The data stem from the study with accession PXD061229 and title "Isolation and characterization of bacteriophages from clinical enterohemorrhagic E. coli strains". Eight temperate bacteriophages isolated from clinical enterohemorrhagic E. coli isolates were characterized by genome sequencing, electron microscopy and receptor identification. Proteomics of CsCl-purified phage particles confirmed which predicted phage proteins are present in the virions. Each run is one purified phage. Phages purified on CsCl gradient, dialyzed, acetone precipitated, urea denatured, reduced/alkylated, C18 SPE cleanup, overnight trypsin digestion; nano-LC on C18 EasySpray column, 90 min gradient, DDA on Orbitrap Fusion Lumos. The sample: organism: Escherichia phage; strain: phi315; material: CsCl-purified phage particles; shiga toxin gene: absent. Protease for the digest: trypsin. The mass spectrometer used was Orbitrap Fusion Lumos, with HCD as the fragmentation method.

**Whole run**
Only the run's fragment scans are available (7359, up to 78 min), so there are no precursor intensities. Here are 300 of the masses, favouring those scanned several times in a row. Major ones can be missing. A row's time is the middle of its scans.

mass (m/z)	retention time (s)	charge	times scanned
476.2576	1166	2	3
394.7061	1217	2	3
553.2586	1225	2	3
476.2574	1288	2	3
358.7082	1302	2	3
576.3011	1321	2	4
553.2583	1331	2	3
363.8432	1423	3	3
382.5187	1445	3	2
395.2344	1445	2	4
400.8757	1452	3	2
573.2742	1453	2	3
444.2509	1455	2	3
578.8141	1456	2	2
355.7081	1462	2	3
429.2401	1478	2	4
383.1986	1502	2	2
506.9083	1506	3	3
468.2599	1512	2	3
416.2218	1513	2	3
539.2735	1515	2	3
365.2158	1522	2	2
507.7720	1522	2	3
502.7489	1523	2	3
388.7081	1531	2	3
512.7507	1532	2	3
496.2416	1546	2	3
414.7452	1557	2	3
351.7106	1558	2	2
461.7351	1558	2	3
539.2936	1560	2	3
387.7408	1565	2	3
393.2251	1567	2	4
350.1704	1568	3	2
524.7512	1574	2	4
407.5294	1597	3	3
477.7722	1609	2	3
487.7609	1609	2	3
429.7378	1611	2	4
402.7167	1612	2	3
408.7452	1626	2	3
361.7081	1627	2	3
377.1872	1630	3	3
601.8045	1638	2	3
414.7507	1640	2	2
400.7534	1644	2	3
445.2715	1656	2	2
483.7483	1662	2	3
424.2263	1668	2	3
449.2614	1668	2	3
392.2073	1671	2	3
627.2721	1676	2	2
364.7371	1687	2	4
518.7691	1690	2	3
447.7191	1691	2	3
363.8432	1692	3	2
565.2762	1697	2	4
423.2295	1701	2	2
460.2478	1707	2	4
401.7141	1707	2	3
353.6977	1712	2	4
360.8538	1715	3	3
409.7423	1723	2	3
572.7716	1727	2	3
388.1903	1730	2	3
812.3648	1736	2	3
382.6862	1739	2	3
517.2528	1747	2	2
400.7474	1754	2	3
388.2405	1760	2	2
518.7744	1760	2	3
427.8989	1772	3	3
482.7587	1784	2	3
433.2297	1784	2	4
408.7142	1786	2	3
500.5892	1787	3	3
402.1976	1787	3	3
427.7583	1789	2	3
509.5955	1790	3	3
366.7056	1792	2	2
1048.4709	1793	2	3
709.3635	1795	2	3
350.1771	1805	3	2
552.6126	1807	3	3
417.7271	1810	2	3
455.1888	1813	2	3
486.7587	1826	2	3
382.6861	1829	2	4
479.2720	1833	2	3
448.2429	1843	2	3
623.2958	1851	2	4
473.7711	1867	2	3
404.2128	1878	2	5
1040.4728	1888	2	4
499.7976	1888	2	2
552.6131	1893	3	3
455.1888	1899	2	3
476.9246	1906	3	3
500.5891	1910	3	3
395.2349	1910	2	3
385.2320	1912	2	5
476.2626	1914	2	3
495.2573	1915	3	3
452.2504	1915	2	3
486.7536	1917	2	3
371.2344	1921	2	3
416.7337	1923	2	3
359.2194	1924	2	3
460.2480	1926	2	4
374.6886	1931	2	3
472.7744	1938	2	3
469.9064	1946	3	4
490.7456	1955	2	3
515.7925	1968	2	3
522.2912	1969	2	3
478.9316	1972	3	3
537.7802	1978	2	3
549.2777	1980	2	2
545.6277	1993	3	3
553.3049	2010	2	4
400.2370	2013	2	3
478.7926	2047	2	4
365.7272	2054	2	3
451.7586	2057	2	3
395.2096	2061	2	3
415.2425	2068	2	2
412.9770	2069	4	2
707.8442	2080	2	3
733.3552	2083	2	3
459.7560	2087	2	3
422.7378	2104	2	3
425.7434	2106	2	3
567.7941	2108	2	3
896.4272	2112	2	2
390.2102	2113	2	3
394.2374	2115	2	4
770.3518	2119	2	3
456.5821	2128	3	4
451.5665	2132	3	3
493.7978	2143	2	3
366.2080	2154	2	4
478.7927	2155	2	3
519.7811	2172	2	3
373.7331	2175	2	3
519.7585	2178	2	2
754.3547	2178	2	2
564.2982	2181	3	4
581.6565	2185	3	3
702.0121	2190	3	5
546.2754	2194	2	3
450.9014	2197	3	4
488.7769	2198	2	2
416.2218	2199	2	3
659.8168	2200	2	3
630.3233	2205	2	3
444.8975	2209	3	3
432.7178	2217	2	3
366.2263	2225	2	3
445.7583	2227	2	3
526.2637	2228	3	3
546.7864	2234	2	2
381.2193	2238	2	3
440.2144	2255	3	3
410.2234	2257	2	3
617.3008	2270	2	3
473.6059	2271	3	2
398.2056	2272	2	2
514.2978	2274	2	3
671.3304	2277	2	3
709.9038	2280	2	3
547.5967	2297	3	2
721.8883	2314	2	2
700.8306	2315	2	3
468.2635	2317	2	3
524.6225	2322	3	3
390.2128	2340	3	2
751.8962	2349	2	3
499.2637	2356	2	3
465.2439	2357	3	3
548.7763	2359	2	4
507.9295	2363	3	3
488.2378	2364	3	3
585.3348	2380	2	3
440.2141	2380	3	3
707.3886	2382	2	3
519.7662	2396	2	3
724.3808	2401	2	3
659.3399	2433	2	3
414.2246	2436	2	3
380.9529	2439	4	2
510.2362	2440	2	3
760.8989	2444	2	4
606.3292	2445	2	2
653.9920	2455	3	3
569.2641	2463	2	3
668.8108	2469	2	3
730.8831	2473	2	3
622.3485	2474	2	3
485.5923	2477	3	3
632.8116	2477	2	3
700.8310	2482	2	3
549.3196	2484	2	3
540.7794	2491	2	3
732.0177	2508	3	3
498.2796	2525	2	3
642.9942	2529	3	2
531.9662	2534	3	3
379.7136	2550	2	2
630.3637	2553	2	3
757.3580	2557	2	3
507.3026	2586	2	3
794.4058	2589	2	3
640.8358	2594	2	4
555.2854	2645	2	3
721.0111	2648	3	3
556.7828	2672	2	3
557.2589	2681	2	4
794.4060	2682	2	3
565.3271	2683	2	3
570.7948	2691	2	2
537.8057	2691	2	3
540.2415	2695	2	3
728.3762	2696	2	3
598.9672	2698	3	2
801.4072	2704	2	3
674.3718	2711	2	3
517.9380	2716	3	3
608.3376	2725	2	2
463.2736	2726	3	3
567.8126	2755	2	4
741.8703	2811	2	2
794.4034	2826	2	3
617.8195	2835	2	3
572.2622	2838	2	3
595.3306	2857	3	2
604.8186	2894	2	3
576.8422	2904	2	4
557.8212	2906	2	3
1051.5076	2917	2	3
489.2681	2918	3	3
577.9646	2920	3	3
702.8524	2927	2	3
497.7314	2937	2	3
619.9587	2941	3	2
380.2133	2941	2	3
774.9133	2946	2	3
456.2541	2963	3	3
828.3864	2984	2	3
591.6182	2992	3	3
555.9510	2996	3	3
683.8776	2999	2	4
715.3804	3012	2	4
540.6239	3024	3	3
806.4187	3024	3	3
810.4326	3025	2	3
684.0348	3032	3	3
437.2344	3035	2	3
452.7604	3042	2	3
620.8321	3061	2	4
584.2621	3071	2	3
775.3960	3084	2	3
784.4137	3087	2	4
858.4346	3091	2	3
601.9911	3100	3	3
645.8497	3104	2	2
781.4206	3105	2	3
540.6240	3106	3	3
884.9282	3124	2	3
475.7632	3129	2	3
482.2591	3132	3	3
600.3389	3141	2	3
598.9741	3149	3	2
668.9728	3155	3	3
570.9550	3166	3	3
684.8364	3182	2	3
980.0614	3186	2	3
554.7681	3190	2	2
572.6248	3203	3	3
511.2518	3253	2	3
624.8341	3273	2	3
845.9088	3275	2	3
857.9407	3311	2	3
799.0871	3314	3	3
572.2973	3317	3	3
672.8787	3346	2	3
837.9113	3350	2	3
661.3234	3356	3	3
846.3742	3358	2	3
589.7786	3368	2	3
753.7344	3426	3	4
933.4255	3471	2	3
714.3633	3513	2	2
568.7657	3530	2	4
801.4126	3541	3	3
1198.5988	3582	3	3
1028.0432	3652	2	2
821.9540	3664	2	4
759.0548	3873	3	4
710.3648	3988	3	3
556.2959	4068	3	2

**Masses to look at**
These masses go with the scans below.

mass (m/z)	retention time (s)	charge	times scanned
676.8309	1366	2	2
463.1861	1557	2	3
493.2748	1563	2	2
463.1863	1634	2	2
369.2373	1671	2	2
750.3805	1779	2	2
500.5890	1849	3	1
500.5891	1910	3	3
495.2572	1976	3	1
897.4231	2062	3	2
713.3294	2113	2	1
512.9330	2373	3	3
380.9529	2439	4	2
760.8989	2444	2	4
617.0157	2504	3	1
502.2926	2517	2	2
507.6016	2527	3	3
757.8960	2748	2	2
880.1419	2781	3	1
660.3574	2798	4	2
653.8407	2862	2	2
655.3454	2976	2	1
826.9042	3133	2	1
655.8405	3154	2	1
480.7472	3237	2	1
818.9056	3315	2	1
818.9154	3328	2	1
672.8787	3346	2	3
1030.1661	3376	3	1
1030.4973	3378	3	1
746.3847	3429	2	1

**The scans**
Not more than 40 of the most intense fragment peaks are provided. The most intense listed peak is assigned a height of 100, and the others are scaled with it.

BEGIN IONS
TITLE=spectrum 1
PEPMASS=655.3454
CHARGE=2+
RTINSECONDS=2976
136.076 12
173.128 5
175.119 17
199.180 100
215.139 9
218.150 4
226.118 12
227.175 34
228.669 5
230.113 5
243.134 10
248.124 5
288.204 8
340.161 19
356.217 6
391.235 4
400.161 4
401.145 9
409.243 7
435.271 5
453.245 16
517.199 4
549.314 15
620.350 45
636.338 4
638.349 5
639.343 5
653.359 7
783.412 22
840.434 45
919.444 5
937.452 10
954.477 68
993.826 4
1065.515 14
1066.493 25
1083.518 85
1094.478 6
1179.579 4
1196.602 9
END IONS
Labelled peaks:
175.119,y1
288.204,y2
435.271,y3
549.314,y4
620.350,y5
783.412,y6
840.434,y7
954.477,y8
1083.518,y9
1196.602,y10
227.175,b2
356.217,b3
937.452,y8-NH3
1065.515,y9-H2O
1066.493,y9-NH3
1179.579,y10-NH3
199.180,a2
215.139,int. LE-CO
243.134,int. LE
136.076,Imm-Y
Sequence: LLENGYANFLR
Match confidence: probable
Other contenders: -

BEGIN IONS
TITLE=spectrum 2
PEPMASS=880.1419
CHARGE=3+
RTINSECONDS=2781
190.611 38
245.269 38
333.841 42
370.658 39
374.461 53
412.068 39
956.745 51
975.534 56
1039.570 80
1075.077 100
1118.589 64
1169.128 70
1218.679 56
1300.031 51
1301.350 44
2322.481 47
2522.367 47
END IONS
Labelled peaks:
975.534,y17^2
1039.570,y18^2
1075.077,y19^2
1118.589,y20^2
1169.128,y21^2
1218.679,y22^2
Sequence: TTVTSAQANKLYQVALFTAANRNR
Match confidence: probable
Other contenders: -

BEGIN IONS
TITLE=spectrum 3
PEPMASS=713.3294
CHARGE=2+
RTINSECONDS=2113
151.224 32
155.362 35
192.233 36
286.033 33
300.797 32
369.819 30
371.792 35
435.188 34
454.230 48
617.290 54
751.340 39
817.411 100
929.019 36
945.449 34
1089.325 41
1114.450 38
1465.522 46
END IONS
Labelled peaks:
454.230,y4
617.290,y5
817.411,y7
945.449,y8
Sequence: ESTYQTVYGSYK
Match confidence: probable
Other contenders: -

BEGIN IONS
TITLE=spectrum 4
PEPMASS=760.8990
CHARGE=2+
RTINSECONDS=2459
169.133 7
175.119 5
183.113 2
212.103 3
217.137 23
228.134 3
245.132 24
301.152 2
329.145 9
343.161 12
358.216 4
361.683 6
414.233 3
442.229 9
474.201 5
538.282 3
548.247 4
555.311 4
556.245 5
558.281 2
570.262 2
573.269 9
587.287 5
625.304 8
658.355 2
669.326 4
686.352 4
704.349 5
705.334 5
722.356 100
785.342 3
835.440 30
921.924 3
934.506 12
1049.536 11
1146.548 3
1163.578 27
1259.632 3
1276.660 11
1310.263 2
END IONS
Labelled peaks:
175.119,y1
625.304,y5
722.356,y6
361.683,y6^2
835.440,y7
934.506,y8
1049.536,y9
1163.578,y10
1276.660,y11
704.349,y12^2
245.132,b2
358.216,b3
587.287,b5
686.352,b6
705.334,y6-NH3
1146.548,y10-NH3
1259.632,y11-NH3
570.262,b5-NH3
669.326,b6-NH3
217.137,a2
658.355,a6
228.134,int. IN
329.145,int. NDV
343.161,int. IND
442.229,int. INDV
474.201,int. MIND
548.247,int. PPTHD
Sequence: IMINDVLPPTHDR
Match confidence: confident
Other contenders: -

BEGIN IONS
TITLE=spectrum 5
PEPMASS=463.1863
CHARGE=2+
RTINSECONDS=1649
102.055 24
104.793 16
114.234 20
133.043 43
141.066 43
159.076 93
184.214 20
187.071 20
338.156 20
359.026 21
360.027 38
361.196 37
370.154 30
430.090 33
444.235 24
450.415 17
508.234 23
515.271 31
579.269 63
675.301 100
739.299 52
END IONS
Labelled peaks:
361.196,y2
508.234,y3
579.269,y4
739.299,y5
370.154,y5^2
187.071,b2
444.235,y3-CH4SO
515.271,y4-CH4SO
675.301,y5-CH4SO
338.156,y5-CH4SO^2
159.076,a2
102.055,Imm-E
133.043,Imm-C(cam)
Sequence: GEC(cam)AM(ox)WR
Match confidence: confident
Other contenders: -

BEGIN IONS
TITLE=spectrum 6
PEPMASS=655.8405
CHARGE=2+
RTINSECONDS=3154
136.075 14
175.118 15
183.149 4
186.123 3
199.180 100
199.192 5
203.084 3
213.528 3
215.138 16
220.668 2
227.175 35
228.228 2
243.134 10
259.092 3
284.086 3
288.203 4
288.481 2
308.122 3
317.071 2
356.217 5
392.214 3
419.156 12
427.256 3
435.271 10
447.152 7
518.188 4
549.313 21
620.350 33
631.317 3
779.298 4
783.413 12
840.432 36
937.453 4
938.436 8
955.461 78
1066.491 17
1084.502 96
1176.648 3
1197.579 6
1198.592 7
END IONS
Against scan 1, the neutral mass is about 0.99 Da heavier. The peaks in common include scan 1's b3, y1, y2, y3, y4, y5, y6 and y7. Shifted by that mass: that scan's y8 to 955.461, y9 to 1084.502, y10 to 1197.579.
Labelled peaks:
175.118,y1
288.203,y2
435.271,y3
549.313,y4
620.350,y5
783.413,y6
392.214,y6^2
840.432,y7
955.461,y8
1084.502,y9
1197.579,y10
227.175,b2
356.217,b3
938.436,y8-NH3
1066.491,y9-H2O
199.180,a2
215.138,int. LE-CO
243.134,int. LE
136.075,Imm-Y
1198.592,y10+i
Sequence: LLEN(deam)GYANFLR
Match confidence: confident
Other contenders: -

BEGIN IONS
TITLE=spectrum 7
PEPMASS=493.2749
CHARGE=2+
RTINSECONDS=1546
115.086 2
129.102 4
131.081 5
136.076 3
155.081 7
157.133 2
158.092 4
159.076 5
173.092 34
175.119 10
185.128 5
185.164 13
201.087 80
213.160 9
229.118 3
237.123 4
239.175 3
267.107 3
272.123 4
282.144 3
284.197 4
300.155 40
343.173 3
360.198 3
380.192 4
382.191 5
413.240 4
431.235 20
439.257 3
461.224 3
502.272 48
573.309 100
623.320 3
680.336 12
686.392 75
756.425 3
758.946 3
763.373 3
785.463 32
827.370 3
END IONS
Labelled peaks:
175.119,y1
360.198,y3
431.235,y4
502.272,y5
573.309,y6
686.392,y7
785.463,y8
201.087,b2
300.155,b3
413.240,b4
158.092,y1-NH3
343.173,y3-NH3
282.144,b3-H2O
173.092,a2
157.133,int. LA-CO
185.128,int. LA
185.164,int. VL-CO
213.160,int. VL
229.118,int. EV
284.197,int. VLA
Sequence: AEVLAAANAR
Match confidence: confident
Other contenders: -

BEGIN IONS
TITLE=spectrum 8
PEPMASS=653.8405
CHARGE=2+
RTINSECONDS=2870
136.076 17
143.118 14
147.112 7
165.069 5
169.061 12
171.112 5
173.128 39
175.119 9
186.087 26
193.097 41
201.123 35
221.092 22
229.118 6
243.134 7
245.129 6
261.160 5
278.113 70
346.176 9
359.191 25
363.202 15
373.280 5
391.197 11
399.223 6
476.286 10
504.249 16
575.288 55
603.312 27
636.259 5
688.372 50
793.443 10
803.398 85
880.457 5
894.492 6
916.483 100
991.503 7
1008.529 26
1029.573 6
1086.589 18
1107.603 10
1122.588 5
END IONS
Labelled peaks:
175.119,y1
504.249,y4
575.288,y5
688.372,y6
803.398,y7
916.483,y8
1029.573,y9
1086.589,y10
221.092,b2
278.113,b3
391.197,b4
193.097,a2
363.202,a4
143.118,int. GL-CO
171.112,int. GL
186.087,int. AN
201.123,int. LD-CO
229.118,int. LD
399.223,int. GLLD
136.076,Imm-Y
Sequence: GYGLLDIANQSR
Match confidence: confident
Other contenders: -

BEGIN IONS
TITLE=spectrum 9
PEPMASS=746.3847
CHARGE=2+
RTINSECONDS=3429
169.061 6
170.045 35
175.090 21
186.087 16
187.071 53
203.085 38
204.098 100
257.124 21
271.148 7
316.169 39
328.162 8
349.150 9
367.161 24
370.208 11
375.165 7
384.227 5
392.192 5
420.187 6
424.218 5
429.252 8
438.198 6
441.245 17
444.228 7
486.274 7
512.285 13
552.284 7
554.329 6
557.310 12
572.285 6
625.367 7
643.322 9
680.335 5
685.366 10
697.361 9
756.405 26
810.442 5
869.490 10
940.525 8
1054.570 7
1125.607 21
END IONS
Labelled peaks:
204.098,y2
367.161,y3
438.198,y4
203.085,b2
316.169,b3
429.252,b4
486.274,b5
557.310,b6
685.366,b7
756.405,b8
869.490,b9
940.525,b10
1054.570,b11
1125.607,b12
186.087,y2-H2O
187.071,y2-NH3
349.150,y3-H2O
420.187,y4-H2O
175.090,a2
257.124,int. GAQ
328.162,int. GAQA
370.208,int. LGAQ
Sequence: AMLLGAQALANAYGQ
Match confidence: confident
Other contenders: -

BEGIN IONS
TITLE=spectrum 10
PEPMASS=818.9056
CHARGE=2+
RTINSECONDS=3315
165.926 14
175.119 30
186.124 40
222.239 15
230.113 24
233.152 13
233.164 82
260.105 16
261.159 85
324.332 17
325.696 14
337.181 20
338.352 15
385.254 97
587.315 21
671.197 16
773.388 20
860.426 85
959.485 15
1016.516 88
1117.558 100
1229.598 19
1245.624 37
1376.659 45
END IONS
Labelled peaks:
175.119,y1
385.254,y3
587.315,y5
773.388,y6
860.426,y7
959.485,y8
1016.516,y9
1117.558,y10
1245.624,y11
1376.659,y12
261.159,b2
233.164,a2
230.113,int. QT
260.105,int. MQ
Sequence: LFMQTGVSWSDPLR
Match confidence: probable
Other contenders: -

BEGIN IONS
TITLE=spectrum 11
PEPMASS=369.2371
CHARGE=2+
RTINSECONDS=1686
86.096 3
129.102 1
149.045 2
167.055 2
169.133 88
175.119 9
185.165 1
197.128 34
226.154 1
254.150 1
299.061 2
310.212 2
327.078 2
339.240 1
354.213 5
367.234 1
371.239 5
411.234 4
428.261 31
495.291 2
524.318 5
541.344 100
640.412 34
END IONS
Labelled peaks: none made
Sequence: unknown

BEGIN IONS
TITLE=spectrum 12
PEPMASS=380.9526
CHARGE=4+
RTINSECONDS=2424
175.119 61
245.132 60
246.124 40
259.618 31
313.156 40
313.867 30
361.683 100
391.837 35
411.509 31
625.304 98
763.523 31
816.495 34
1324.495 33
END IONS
Same neutral mass as scan 4, in a different charge state. Shared peaks include that scan's b2, y1, y5 and y6^2.
Labelled peaks:
175.119,y1
625.304,y5
313.156,y5^2
361.683,y6^2
245.132,b2
Sequence: IMINDVLPPTHDR
Match confidence: probable
Other contenders: -

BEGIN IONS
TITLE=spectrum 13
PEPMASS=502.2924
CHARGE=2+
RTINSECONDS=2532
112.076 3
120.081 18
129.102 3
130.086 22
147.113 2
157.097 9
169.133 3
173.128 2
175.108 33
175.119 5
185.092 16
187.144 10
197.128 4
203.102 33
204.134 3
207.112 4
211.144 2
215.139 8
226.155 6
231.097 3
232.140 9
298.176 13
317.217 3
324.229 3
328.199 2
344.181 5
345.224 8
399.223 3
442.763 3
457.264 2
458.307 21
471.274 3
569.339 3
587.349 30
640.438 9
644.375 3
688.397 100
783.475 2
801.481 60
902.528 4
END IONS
Labelled peaks:
175.119,y1
232.140,y2
345.224,y3
458.307,y4
587.349,y5
688.397,y6
801.481,y7
902.528,y8
203.102,b2
328.199,y3-NH3
569.339,y5-H2O
783.475,y7-H2O
442.763,y8-H2O^2
185.092,b2-H2O
298.176,b3-H2O
399.223,b4-H2O
175.108,a2
187.144,int. TI-CO
197.128,int. TI-H2O
215.139,int. TI
231.097,int. TE
344.181,int. ITE
457.264,int. ITEI
Sequence: TTITEIIGR
Match confidence: confident
Other contenders: -

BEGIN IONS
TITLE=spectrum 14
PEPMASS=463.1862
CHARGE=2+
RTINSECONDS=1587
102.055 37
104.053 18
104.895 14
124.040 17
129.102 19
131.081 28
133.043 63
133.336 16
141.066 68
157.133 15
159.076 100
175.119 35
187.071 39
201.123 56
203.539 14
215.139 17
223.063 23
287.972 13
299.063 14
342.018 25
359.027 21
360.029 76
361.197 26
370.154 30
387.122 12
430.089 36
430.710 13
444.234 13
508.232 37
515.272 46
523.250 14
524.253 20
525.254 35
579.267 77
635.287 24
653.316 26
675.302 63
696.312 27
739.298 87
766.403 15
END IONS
Same precursor as scan 5. The peaks in common include that scan's b2, y2, y3, y4, y5 and y5^2.
Labelled peaks:
175.119,y1
361.197,y2
508.232,y3
579.267,y4
739.298,y5
370.154,y5^2
187.071,b2
444.234,y3-CH4SO
515.272,y4-CH4SO
675.302,y5-CH4SO
159.076,a2
102.055,Imm-E
104.053,Imm-M
133.043,Imm-C(cam)
Sequence: GEC(cam)AM(ox)WR
Match confidence: confident
Other contenders: -

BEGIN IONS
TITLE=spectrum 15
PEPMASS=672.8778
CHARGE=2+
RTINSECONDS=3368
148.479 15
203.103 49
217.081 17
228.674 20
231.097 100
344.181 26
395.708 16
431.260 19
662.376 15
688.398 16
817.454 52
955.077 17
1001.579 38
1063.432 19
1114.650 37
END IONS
Labelled peaks:
431.260,y4
817.454,y7
1001.579,y9
1114.650,y10
231.097,b2
344.181,b3
203.103,a2
Sequence: TEIAISWINGLK
Match confidence: probable
Other contenders: -

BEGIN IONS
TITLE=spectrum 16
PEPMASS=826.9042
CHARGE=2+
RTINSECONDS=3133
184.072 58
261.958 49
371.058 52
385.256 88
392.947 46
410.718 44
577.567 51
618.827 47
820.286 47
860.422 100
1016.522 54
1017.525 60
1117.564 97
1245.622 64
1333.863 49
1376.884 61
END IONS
Against scan 10, the neutral mass is about 16.00 Da heavier. The peaks in common include scan 10's y3, y7, y9, y10 and y11.
Labelled peaks:
385.256,y3
860.422,y7
1016.522,y9
1117.564,y10
1245.622,y11
1017.525,y9+i
Sequence: LFM(ox)QTGVSWSDPLR
Match confidence: probable
Other contenders: -

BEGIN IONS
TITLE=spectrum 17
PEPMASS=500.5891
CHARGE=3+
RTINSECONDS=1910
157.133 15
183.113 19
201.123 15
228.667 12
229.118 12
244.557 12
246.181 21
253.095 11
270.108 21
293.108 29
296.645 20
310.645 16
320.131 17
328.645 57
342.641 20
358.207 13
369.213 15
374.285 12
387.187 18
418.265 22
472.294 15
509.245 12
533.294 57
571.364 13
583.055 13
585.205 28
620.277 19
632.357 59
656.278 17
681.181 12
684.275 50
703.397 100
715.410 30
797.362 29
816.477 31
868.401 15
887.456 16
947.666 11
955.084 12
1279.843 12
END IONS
Labelled peaks:
246.181,y2
418.265,y4
533.294,y5
632.357,y6
703.397,y7
816.477,y8
585.205,b5
293.108,b5^2
684.275,b6
342.641,b6^2
797.362,b7
868.401,b8
201.123,y4-NH3^2
620.277,b6-CH4SO
656.278,a6
253.095,int. DH
387.187,int. AVDT
Sequence: M(ox)QDHGVIAVDTAVK
Match confidence: confident
Other contenders: -

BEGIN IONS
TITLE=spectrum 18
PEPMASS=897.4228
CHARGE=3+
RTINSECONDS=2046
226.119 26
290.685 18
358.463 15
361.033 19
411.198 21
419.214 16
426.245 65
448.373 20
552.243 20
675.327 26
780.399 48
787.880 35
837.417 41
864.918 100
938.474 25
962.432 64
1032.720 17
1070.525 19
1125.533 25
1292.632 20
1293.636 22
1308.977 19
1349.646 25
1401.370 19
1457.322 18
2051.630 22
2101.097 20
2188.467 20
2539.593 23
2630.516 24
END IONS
Labelled peaks:
426.245,y4
780.399,y8
837.417,y9
419.214,y9^2
938.474,y10
1292.632,y14
1349.646,y15
675.327,y15^2
787.880,y17^2
864.918,y19^2
552.243,b7
962.432,b11
1125.533,y25-NH3^2
226.119,int. PQ
411.198,int. PQGQ
1293.636,y14+i
Sequence: GDPGPAGPQGQPGPQGPAGETGPAGEPGPR
Match confidence: probable
Other contenders: -

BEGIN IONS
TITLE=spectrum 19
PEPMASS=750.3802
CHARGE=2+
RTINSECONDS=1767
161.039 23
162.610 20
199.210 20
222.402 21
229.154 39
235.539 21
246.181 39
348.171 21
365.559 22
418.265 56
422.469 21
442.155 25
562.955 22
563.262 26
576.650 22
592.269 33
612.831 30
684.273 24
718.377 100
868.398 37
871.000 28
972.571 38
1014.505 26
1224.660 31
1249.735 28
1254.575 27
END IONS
The same neutral mass as scan 17, in a different charge state, but 2 min earlier. The peaks in common include that scan's b6, b8, y2 and y4.
Labelled peaks:
246.181,y2
418.265,y4
972.571,y10
1224.660,y12
612.831,y12^2
684.273,b6
868.398,b8
592.269,b11^2
1254.575,b12
229.154,y2-NH3
718.377,precursor-CH4SO^2
Sequence: M(ox)QDHGVIAVDTAVK
Match confidence: confident
Other contenders: -

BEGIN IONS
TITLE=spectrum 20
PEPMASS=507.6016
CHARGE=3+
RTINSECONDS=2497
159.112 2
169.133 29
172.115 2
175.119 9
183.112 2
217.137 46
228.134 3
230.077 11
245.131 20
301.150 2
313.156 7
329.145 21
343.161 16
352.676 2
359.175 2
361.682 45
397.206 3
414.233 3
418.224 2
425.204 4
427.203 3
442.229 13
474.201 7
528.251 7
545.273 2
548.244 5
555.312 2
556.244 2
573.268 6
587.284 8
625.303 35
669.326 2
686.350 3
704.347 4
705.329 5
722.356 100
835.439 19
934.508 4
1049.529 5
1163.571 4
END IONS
Same neutral mass as scan 4, at another charge. Recurring here: scan 4's y5, y6, y6^2, y7, y8, y9, y10 and y12^2.
Labelled peaks:
175.119,y1
427.203,y3
528.251,y4
625.303,y5
313.156,y5^2
722.356,y6
361.682,y6^2
835.439,y7
418.224,y7^2
934.508,y8
1049.529,y9
1163.571,y10
704.347,y12^2
245.131,b2
587.284,b5
686.350,b6
705.329,y6-NH3
352.676,y6-H2O^2
669.326,b6-NH3
217.137,a2
228.134,int. IN
230.077,int. ND
329.145,int. NDV
343.161,int. IND
359.175,int. MIN
442.229,int. INDV
474.201,int. MIND
548.244,int. PPTHD
Sequence: IMINDVLPPTHDR
Match confidence: confident
Other contenders: -

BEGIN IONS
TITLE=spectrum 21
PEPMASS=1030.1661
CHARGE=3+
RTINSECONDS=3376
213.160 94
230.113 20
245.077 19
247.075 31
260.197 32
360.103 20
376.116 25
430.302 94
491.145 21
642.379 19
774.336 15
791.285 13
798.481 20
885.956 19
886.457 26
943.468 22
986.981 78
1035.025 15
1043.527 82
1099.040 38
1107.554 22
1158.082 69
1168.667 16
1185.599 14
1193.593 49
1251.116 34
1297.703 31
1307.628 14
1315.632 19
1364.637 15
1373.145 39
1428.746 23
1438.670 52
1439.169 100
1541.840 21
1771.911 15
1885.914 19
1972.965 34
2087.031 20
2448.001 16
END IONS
Labelled peaks:
260.197,y2
430.302,y4
642.379,y6
798.481,y7
1168.667,y10
1297.703,y11
1428.746,y12
1541.840,y13
885.956,y15^2
1885.914,y16
943.468,y16^2
1972.965,y17
986.981,y17^2
1043.527,y18^2
1107.554,y19^2
1158.082,y20^2
1193.593,y21^2
1251.116,y22^2
1315.632,y23^2
1373.145,y24^2
1438.670,y25^2
213.160,b2
774.336,b7
1099.040,y19-NH3^2
1364.637,y24-NH3^2
230.113,int. TQ
245.077,int. DE
247.075,int. MD
360.103,int. DED
376.116,int. MDE
491.145,int. MDED
886.457,y15^2+i
1439.169,y25^2+i
Sequence: VIMDEDATQLSDNDLMEQIERPDGIIK
Match confidence: possible
Other contenders: VIMDEDATQLSDNDLMEQLERPDGIIK - possible

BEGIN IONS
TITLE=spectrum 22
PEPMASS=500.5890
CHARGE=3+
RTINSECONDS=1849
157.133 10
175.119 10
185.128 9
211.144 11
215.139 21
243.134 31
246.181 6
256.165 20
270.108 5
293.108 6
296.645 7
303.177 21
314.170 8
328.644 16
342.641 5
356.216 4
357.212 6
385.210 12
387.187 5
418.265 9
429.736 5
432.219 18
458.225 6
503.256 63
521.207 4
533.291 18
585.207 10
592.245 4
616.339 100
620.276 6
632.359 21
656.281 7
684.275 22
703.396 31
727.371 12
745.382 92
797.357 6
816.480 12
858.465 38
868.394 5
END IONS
The same precursor as scan 17. Recurring here: scan 17's b7, b8, y2, y4, y5, y6, y7 and y8.
Labelled peaks:
246.181,y2
418.265,y4
533.291,y5
632.359,y6
703.396,y7
816.480,y8
585.207,b5
293.108,b5^2
684.275,b6
342.641,b6^2
797.357,b7
868.394,b8
521.207,b5-CH4SO
620.276,b6-CH4SO
656.281,a6
387.187,int. AVDT
Sequence: M(ox)QDHGVIAVDTAVK
Match confidence: confident
Other contenders: -

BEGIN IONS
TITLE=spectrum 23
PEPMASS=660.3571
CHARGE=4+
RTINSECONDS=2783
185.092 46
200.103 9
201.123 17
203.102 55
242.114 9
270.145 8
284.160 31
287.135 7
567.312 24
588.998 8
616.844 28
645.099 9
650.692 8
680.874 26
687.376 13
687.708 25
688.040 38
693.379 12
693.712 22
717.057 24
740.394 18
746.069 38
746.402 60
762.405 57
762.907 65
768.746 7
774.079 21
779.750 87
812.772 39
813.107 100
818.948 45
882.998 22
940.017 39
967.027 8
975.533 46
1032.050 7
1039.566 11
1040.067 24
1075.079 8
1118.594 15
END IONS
Same neutral mass as scan 2, at another charge and at about the same time. The peaks in common include that scan's y17^2, y18^2, y19^2 and y20^2.
Labelled peaks:
567.312,y10^2
616.844,y11^2
680.874,y12^2
762.405,y13^2
818.948,y14^2
882.998,y15^2
588.998,y15^3
940.017,y16^2
975.533,y17^2
650.692,y17^3
1039.566,y18^2
693.379,y18^3
1075.079,y19^2
717.057,y19^3
1118.594,y20^2
746.069,y20^3
779.750,y21^3
812.772,y22^3
203.102,b2
967.027,y17-NH3^2
185.092,b2-H2O
284.160,b3-H2O
1032.050,b20-NH3^2
200.103,int. AQ
201.123,int. TV
287.135,int. SAQ
693.712,y18^3+i
746.402,y20^3+i
762.907,y13^2+i
813.107,y22^3+i
1040.067,y18^2+i
Sequence: TTVTSAQANKLYQVALFTAANRNR
Match confidence: confident
Other contenders: -

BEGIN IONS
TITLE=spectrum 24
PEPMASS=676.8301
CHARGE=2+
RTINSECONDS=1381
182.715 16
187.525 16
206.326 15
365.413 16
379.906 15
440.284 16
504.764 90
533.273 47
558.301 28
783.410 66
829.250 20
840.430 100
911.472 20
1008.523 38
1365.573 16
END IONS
Labelled peaks:
558.301,y6
783.410,y8
840.430,y9
911.472,y10
1008.523,y11
504.764,y11^2
533.273,y12^2
Sequence: GETGPAGPQGPTGAR
Match confidence: probable
Other contenders: -

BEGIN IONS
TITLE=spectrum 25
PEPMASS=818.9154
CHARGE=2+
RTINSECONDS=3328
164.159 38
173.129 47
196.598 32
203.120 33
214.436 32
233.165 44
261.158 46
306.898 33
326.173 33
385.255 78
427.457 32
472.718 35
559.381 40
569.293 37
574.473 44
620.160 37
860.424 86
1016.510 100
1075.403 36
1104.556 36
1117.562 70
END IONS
Same precursor as scan 10 and at about the same time. The peaks in common include scan 10's b2, y3, y7, y9 and y10.
Labelled peaks:
385.255,y3
860.424,y7
1016.510,y9
1117.562,y10
261.158,b2
233.165,a2
326.173,int. DPL
Sequence: LFMQTGVSWSDPLR
Match confidence: probable
Other contenders: -

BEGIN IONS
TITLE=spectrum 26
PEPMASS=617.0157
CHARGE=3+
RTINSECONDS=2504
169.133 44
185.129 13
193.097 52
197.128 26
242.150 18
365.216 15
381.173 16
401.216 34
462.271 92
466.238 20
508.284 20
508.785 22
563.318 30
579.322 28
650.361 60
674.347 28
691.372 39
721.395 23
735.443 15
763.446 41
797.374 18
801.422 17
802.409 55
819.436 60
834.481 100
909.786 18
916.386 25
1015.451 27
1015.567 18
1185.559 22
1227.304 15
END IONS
Labelled peaks:
365.216,y3
462.271,y4
563.318,y5
691.372,y6
819.436,y7
1015.567,y9
508.284,y9^2
466.238,b4
579.322,b5
650.361,b6
763.446,b7
834.481,b8
674.347,y6-NH3
801.422,y7-H2O
802.409,y7-NH3
401.216,y7-H2O^2
169.133,int. PV-CO
185.129,int. IA
197.128,int. PV
508.785,y9^2+i
Sequence: LNTHIALAPVQQTPAFK
Match confidence: confident
Other contenders: -

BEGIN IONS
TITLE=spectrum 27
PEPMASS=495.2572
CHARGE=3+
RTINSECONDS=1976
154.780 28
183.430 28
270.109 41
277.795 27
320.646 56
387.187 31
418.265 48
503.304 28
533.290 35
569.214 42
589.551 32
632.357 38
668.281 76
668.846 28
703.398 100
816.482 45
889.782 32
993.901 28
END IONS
Relative to scan 22, this peptide measures about 16.00 Da lighter. Shared peaks include scan 22's y4, y5, y6, y7 and y8. Moved by the same mass: scan 22's b5 to 569.214, b6 to 668.281.
Labelled peaks:
418.265,y4
533.290,y5
632.357,y6
703.398,y7
816.482,y8
569.214,b5
668.281,b6
387.187,int. AVDT
Sequence: MQDHGVIAVDTAVK
Match confidence: probable
Other contenders: -

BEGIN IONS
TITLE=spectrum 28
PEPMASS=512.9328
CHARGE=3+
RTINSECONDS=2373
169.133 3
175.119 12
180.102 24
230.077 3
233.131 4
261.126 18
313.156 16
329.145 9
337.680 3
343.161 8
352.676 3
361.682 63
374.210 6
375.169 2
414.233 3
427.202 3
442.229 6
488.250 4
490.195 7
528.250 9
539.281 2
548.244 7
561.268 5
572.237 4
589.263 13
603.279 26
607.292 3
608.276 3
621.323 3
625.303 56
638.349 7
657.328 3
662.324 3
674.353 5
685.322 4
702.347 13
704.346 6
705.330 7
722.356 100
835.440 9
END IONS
Compared with scan 4, this peptide measures about 15.99 Da heavier. The peaks in common include that scan's y1, y5, y6, y6^2 and y7. Shifted by that mass: scan 4's b2 to 261.126, b3 to 374.210, b5 to 603.279, b6 to 702.347.
Labelled peaks:
175.119,y1
427.202,y3
528.250,y4
625.303,y5
313.156,y5^2
722.356,y6
361.682,y6^2
835.440,y7
261.126,b2
374.210,b3
488.250,b4
603.279,b5
702.347,b6
607.292,y5-H2O
608.276,y5-NH3
704.346,y6-H2O
705.330,y6-NH3
352.676,y6-H2O^2
539.281,b5-CH4SO
638.349,b6-CH4SO
685.322,b6-NH3
233.131,a2
674.353,a6
230.077,int. ND
329.145,int. NDV
343.161,int. IND
375.169,int. M(ox)IN
442.229,int. INDV
490.195,int. M(ox)IND
548.244,int. PPTHD
Sequence: IM(ox)INDVLPPTHDR
Match confidence: confident
Other contenders: -

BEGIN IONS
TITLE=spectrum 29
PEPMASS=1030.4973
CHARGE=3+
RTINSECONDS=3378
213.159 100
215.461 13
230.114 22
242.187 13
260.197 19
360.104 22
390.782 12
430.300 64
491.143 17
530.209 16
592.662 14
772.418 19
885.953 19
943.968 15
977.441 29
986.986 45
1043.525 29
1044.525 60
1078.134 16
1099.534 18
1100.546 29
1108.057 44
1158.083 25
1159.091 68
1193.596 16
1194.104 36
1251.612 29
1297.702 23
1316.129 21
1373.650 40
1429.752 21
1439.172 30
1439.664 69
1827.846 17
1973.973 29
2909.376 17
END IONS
Labelled peaks:
260.197,y2
430.300,y4
1297.702,y11
885.953,y15^2
986.986,y17^2
1043.525,y18^2
1108.057,y19^2
1194.104,y21^2
1251.612,y22^2
1316.129,y23^2
1373.650,y24^2
1439.172,y25^2
213.159,b2
242.187,y2-H2O
1099.534,y19-NH3^2
360.104,int. DED
491.143,int. MDED
1439.664,y25^2+i
Sequence: VIMDEDATQ(deam)LSDNDLMEQIERPDGIIK
Match confidence: possible
Other contenders: VIMDEDATQ(deam)LSDNDLMEQLERPDGIIK - possible

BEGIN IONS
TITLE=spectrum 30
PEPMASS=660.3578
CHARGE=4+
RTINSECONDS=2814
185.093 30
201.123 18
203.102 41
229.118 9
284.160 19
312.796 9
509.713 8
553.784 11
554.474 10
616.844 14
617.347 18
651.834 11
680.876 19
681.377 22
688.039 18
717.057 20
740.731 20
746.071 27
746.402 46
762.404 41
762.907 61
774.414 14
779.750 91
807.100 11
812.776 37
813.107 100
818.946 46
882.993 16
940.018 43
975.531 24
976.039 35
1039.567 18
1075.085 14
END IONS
Same neutral mass as scan 2, in a different charge state. Recurring here: that scan's y17^2, y18^2 and y19^2.
Labelled peaks:
616.844,y11^2
680.876,y12^2
762.404,y13^2
818.946,y14^2
882.993,y15^2
940.018,y16^2
975.531,y17^2
1039.567,y18^2
1075.085,y19^2
717.057,y19^3
746.071,y20^3
779.750,y21^3
812.776,y22^3
203.102,b2
185.093,b2-H2O
284.160,b3-H2O
201.123,int. TV
617.347,y11^2+i
681.377,y12^2+i
746.402,y20^3+i
762.907,y13^2+i
813.107,y22^3+i
976.039,y17^2+i
Sequence: TTVTSAQANKLYQVALFTAANRNR
Match confidence: confident
Other contenders: -

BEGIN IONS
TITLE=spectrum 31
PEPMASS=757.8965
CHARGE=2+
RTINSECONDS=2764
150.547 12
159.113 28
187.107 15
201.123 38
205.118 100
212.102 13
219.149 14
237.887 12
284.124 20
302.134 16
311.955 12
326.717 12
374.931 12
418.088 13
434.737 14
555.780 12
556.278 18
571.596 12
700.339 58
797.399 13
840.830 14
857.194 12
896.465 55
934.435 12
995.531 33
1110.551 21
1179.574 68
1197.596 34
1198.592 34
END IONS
Labelled peaks:
205.118,y2
700.339,b6
797.399,b7
896.465,b8
995.531,b9
1110.551,b10
555.780,b10^2
1197.596,b11
187.107,y2-H2O
1179.574,b11-H2O
219.149,a2
201.123,int. SI
284.124,int. VDS-H2O
302.134,int. VDS
1198.592,b11+i
Sequence: VFQTHSPVVDSISV
Match confidence: confident
Other contenders: -

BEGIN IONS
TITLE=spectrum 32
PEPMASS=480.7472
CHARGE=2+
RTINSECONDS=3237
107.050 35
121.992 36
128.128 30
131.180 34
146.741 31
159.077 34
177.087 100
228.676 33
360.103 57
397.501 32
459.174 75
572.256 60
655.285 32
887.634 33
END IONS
Labelled peaks:
177.087,y2
360.103,b3
459.174,b4
572.256,b5
159.077,y2-H2O
Sequence: DDEVIVLTG
Match confidence: confident
Other contenders: -

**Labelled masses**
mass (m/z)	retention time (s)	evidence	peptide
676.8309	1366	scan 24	GETGPAGPQGPTGAR
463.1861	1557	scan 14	GEC(cam)AM(ox)WR
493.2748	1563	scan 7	AEVLAAANAR
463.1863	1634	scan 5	GEC(cam)AM(ox)WR
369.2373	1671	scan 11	unlabelled
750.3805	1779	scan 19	M(ox)QDHGVIAVDTAVK
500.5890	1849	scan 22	M(ox)QDHGVIAVDTAVK
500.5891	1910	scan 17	M(ox)QDHGVIAVDTAVK
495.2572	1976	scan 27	MQDHGVIAVDTAVK
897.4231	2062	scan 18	GDPGPAGPQGQPGPQGPAGETGPAGEPGPR
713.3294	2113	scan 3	ESTYQTVYGSYK
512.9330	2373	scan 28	IM(ox)INDVLPPTHDR
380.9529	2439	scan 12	IMINDVLPPTHDR
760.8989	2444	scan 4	IMINDVLPPTHDR
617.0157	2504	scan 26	LNTHIALAPVQQTPAFK
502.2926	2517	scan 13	TTITEIIGR
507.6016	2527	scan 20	IMINDVLPPTHDR
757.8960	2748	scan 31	VFQTHSPVVDSISV
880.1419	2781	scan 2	TTVTSAQANKLYQVALFTAANRNR
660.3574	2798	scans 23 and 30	TTVTSAQANKLYQVALFTAANRNR
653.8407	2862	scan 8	GYGLLDIANQSR
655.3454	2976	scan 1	LLENGYANFLR
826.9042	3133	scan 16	LFM(ox)QTGVSWSDPLR
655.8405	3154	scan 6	LLEN(deam)GYANFLR
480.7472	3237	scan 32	DDEVIVLTG
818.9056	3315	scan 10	LFMQTGVSWSDPLR
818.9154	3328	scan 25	LFMQTGVSWSDPLR
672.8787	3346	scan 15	TEIAISWINGLK
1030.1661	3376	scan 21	VIMDEDATQLSDNDLMEQIERPDGIIK (I or L uncertain)
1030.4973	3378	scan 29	VIMDEDATQ(deam)LSDNDLMEQIERPDGIIK (only a guess)
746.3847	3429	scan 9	AMLLGAQALANAYGQ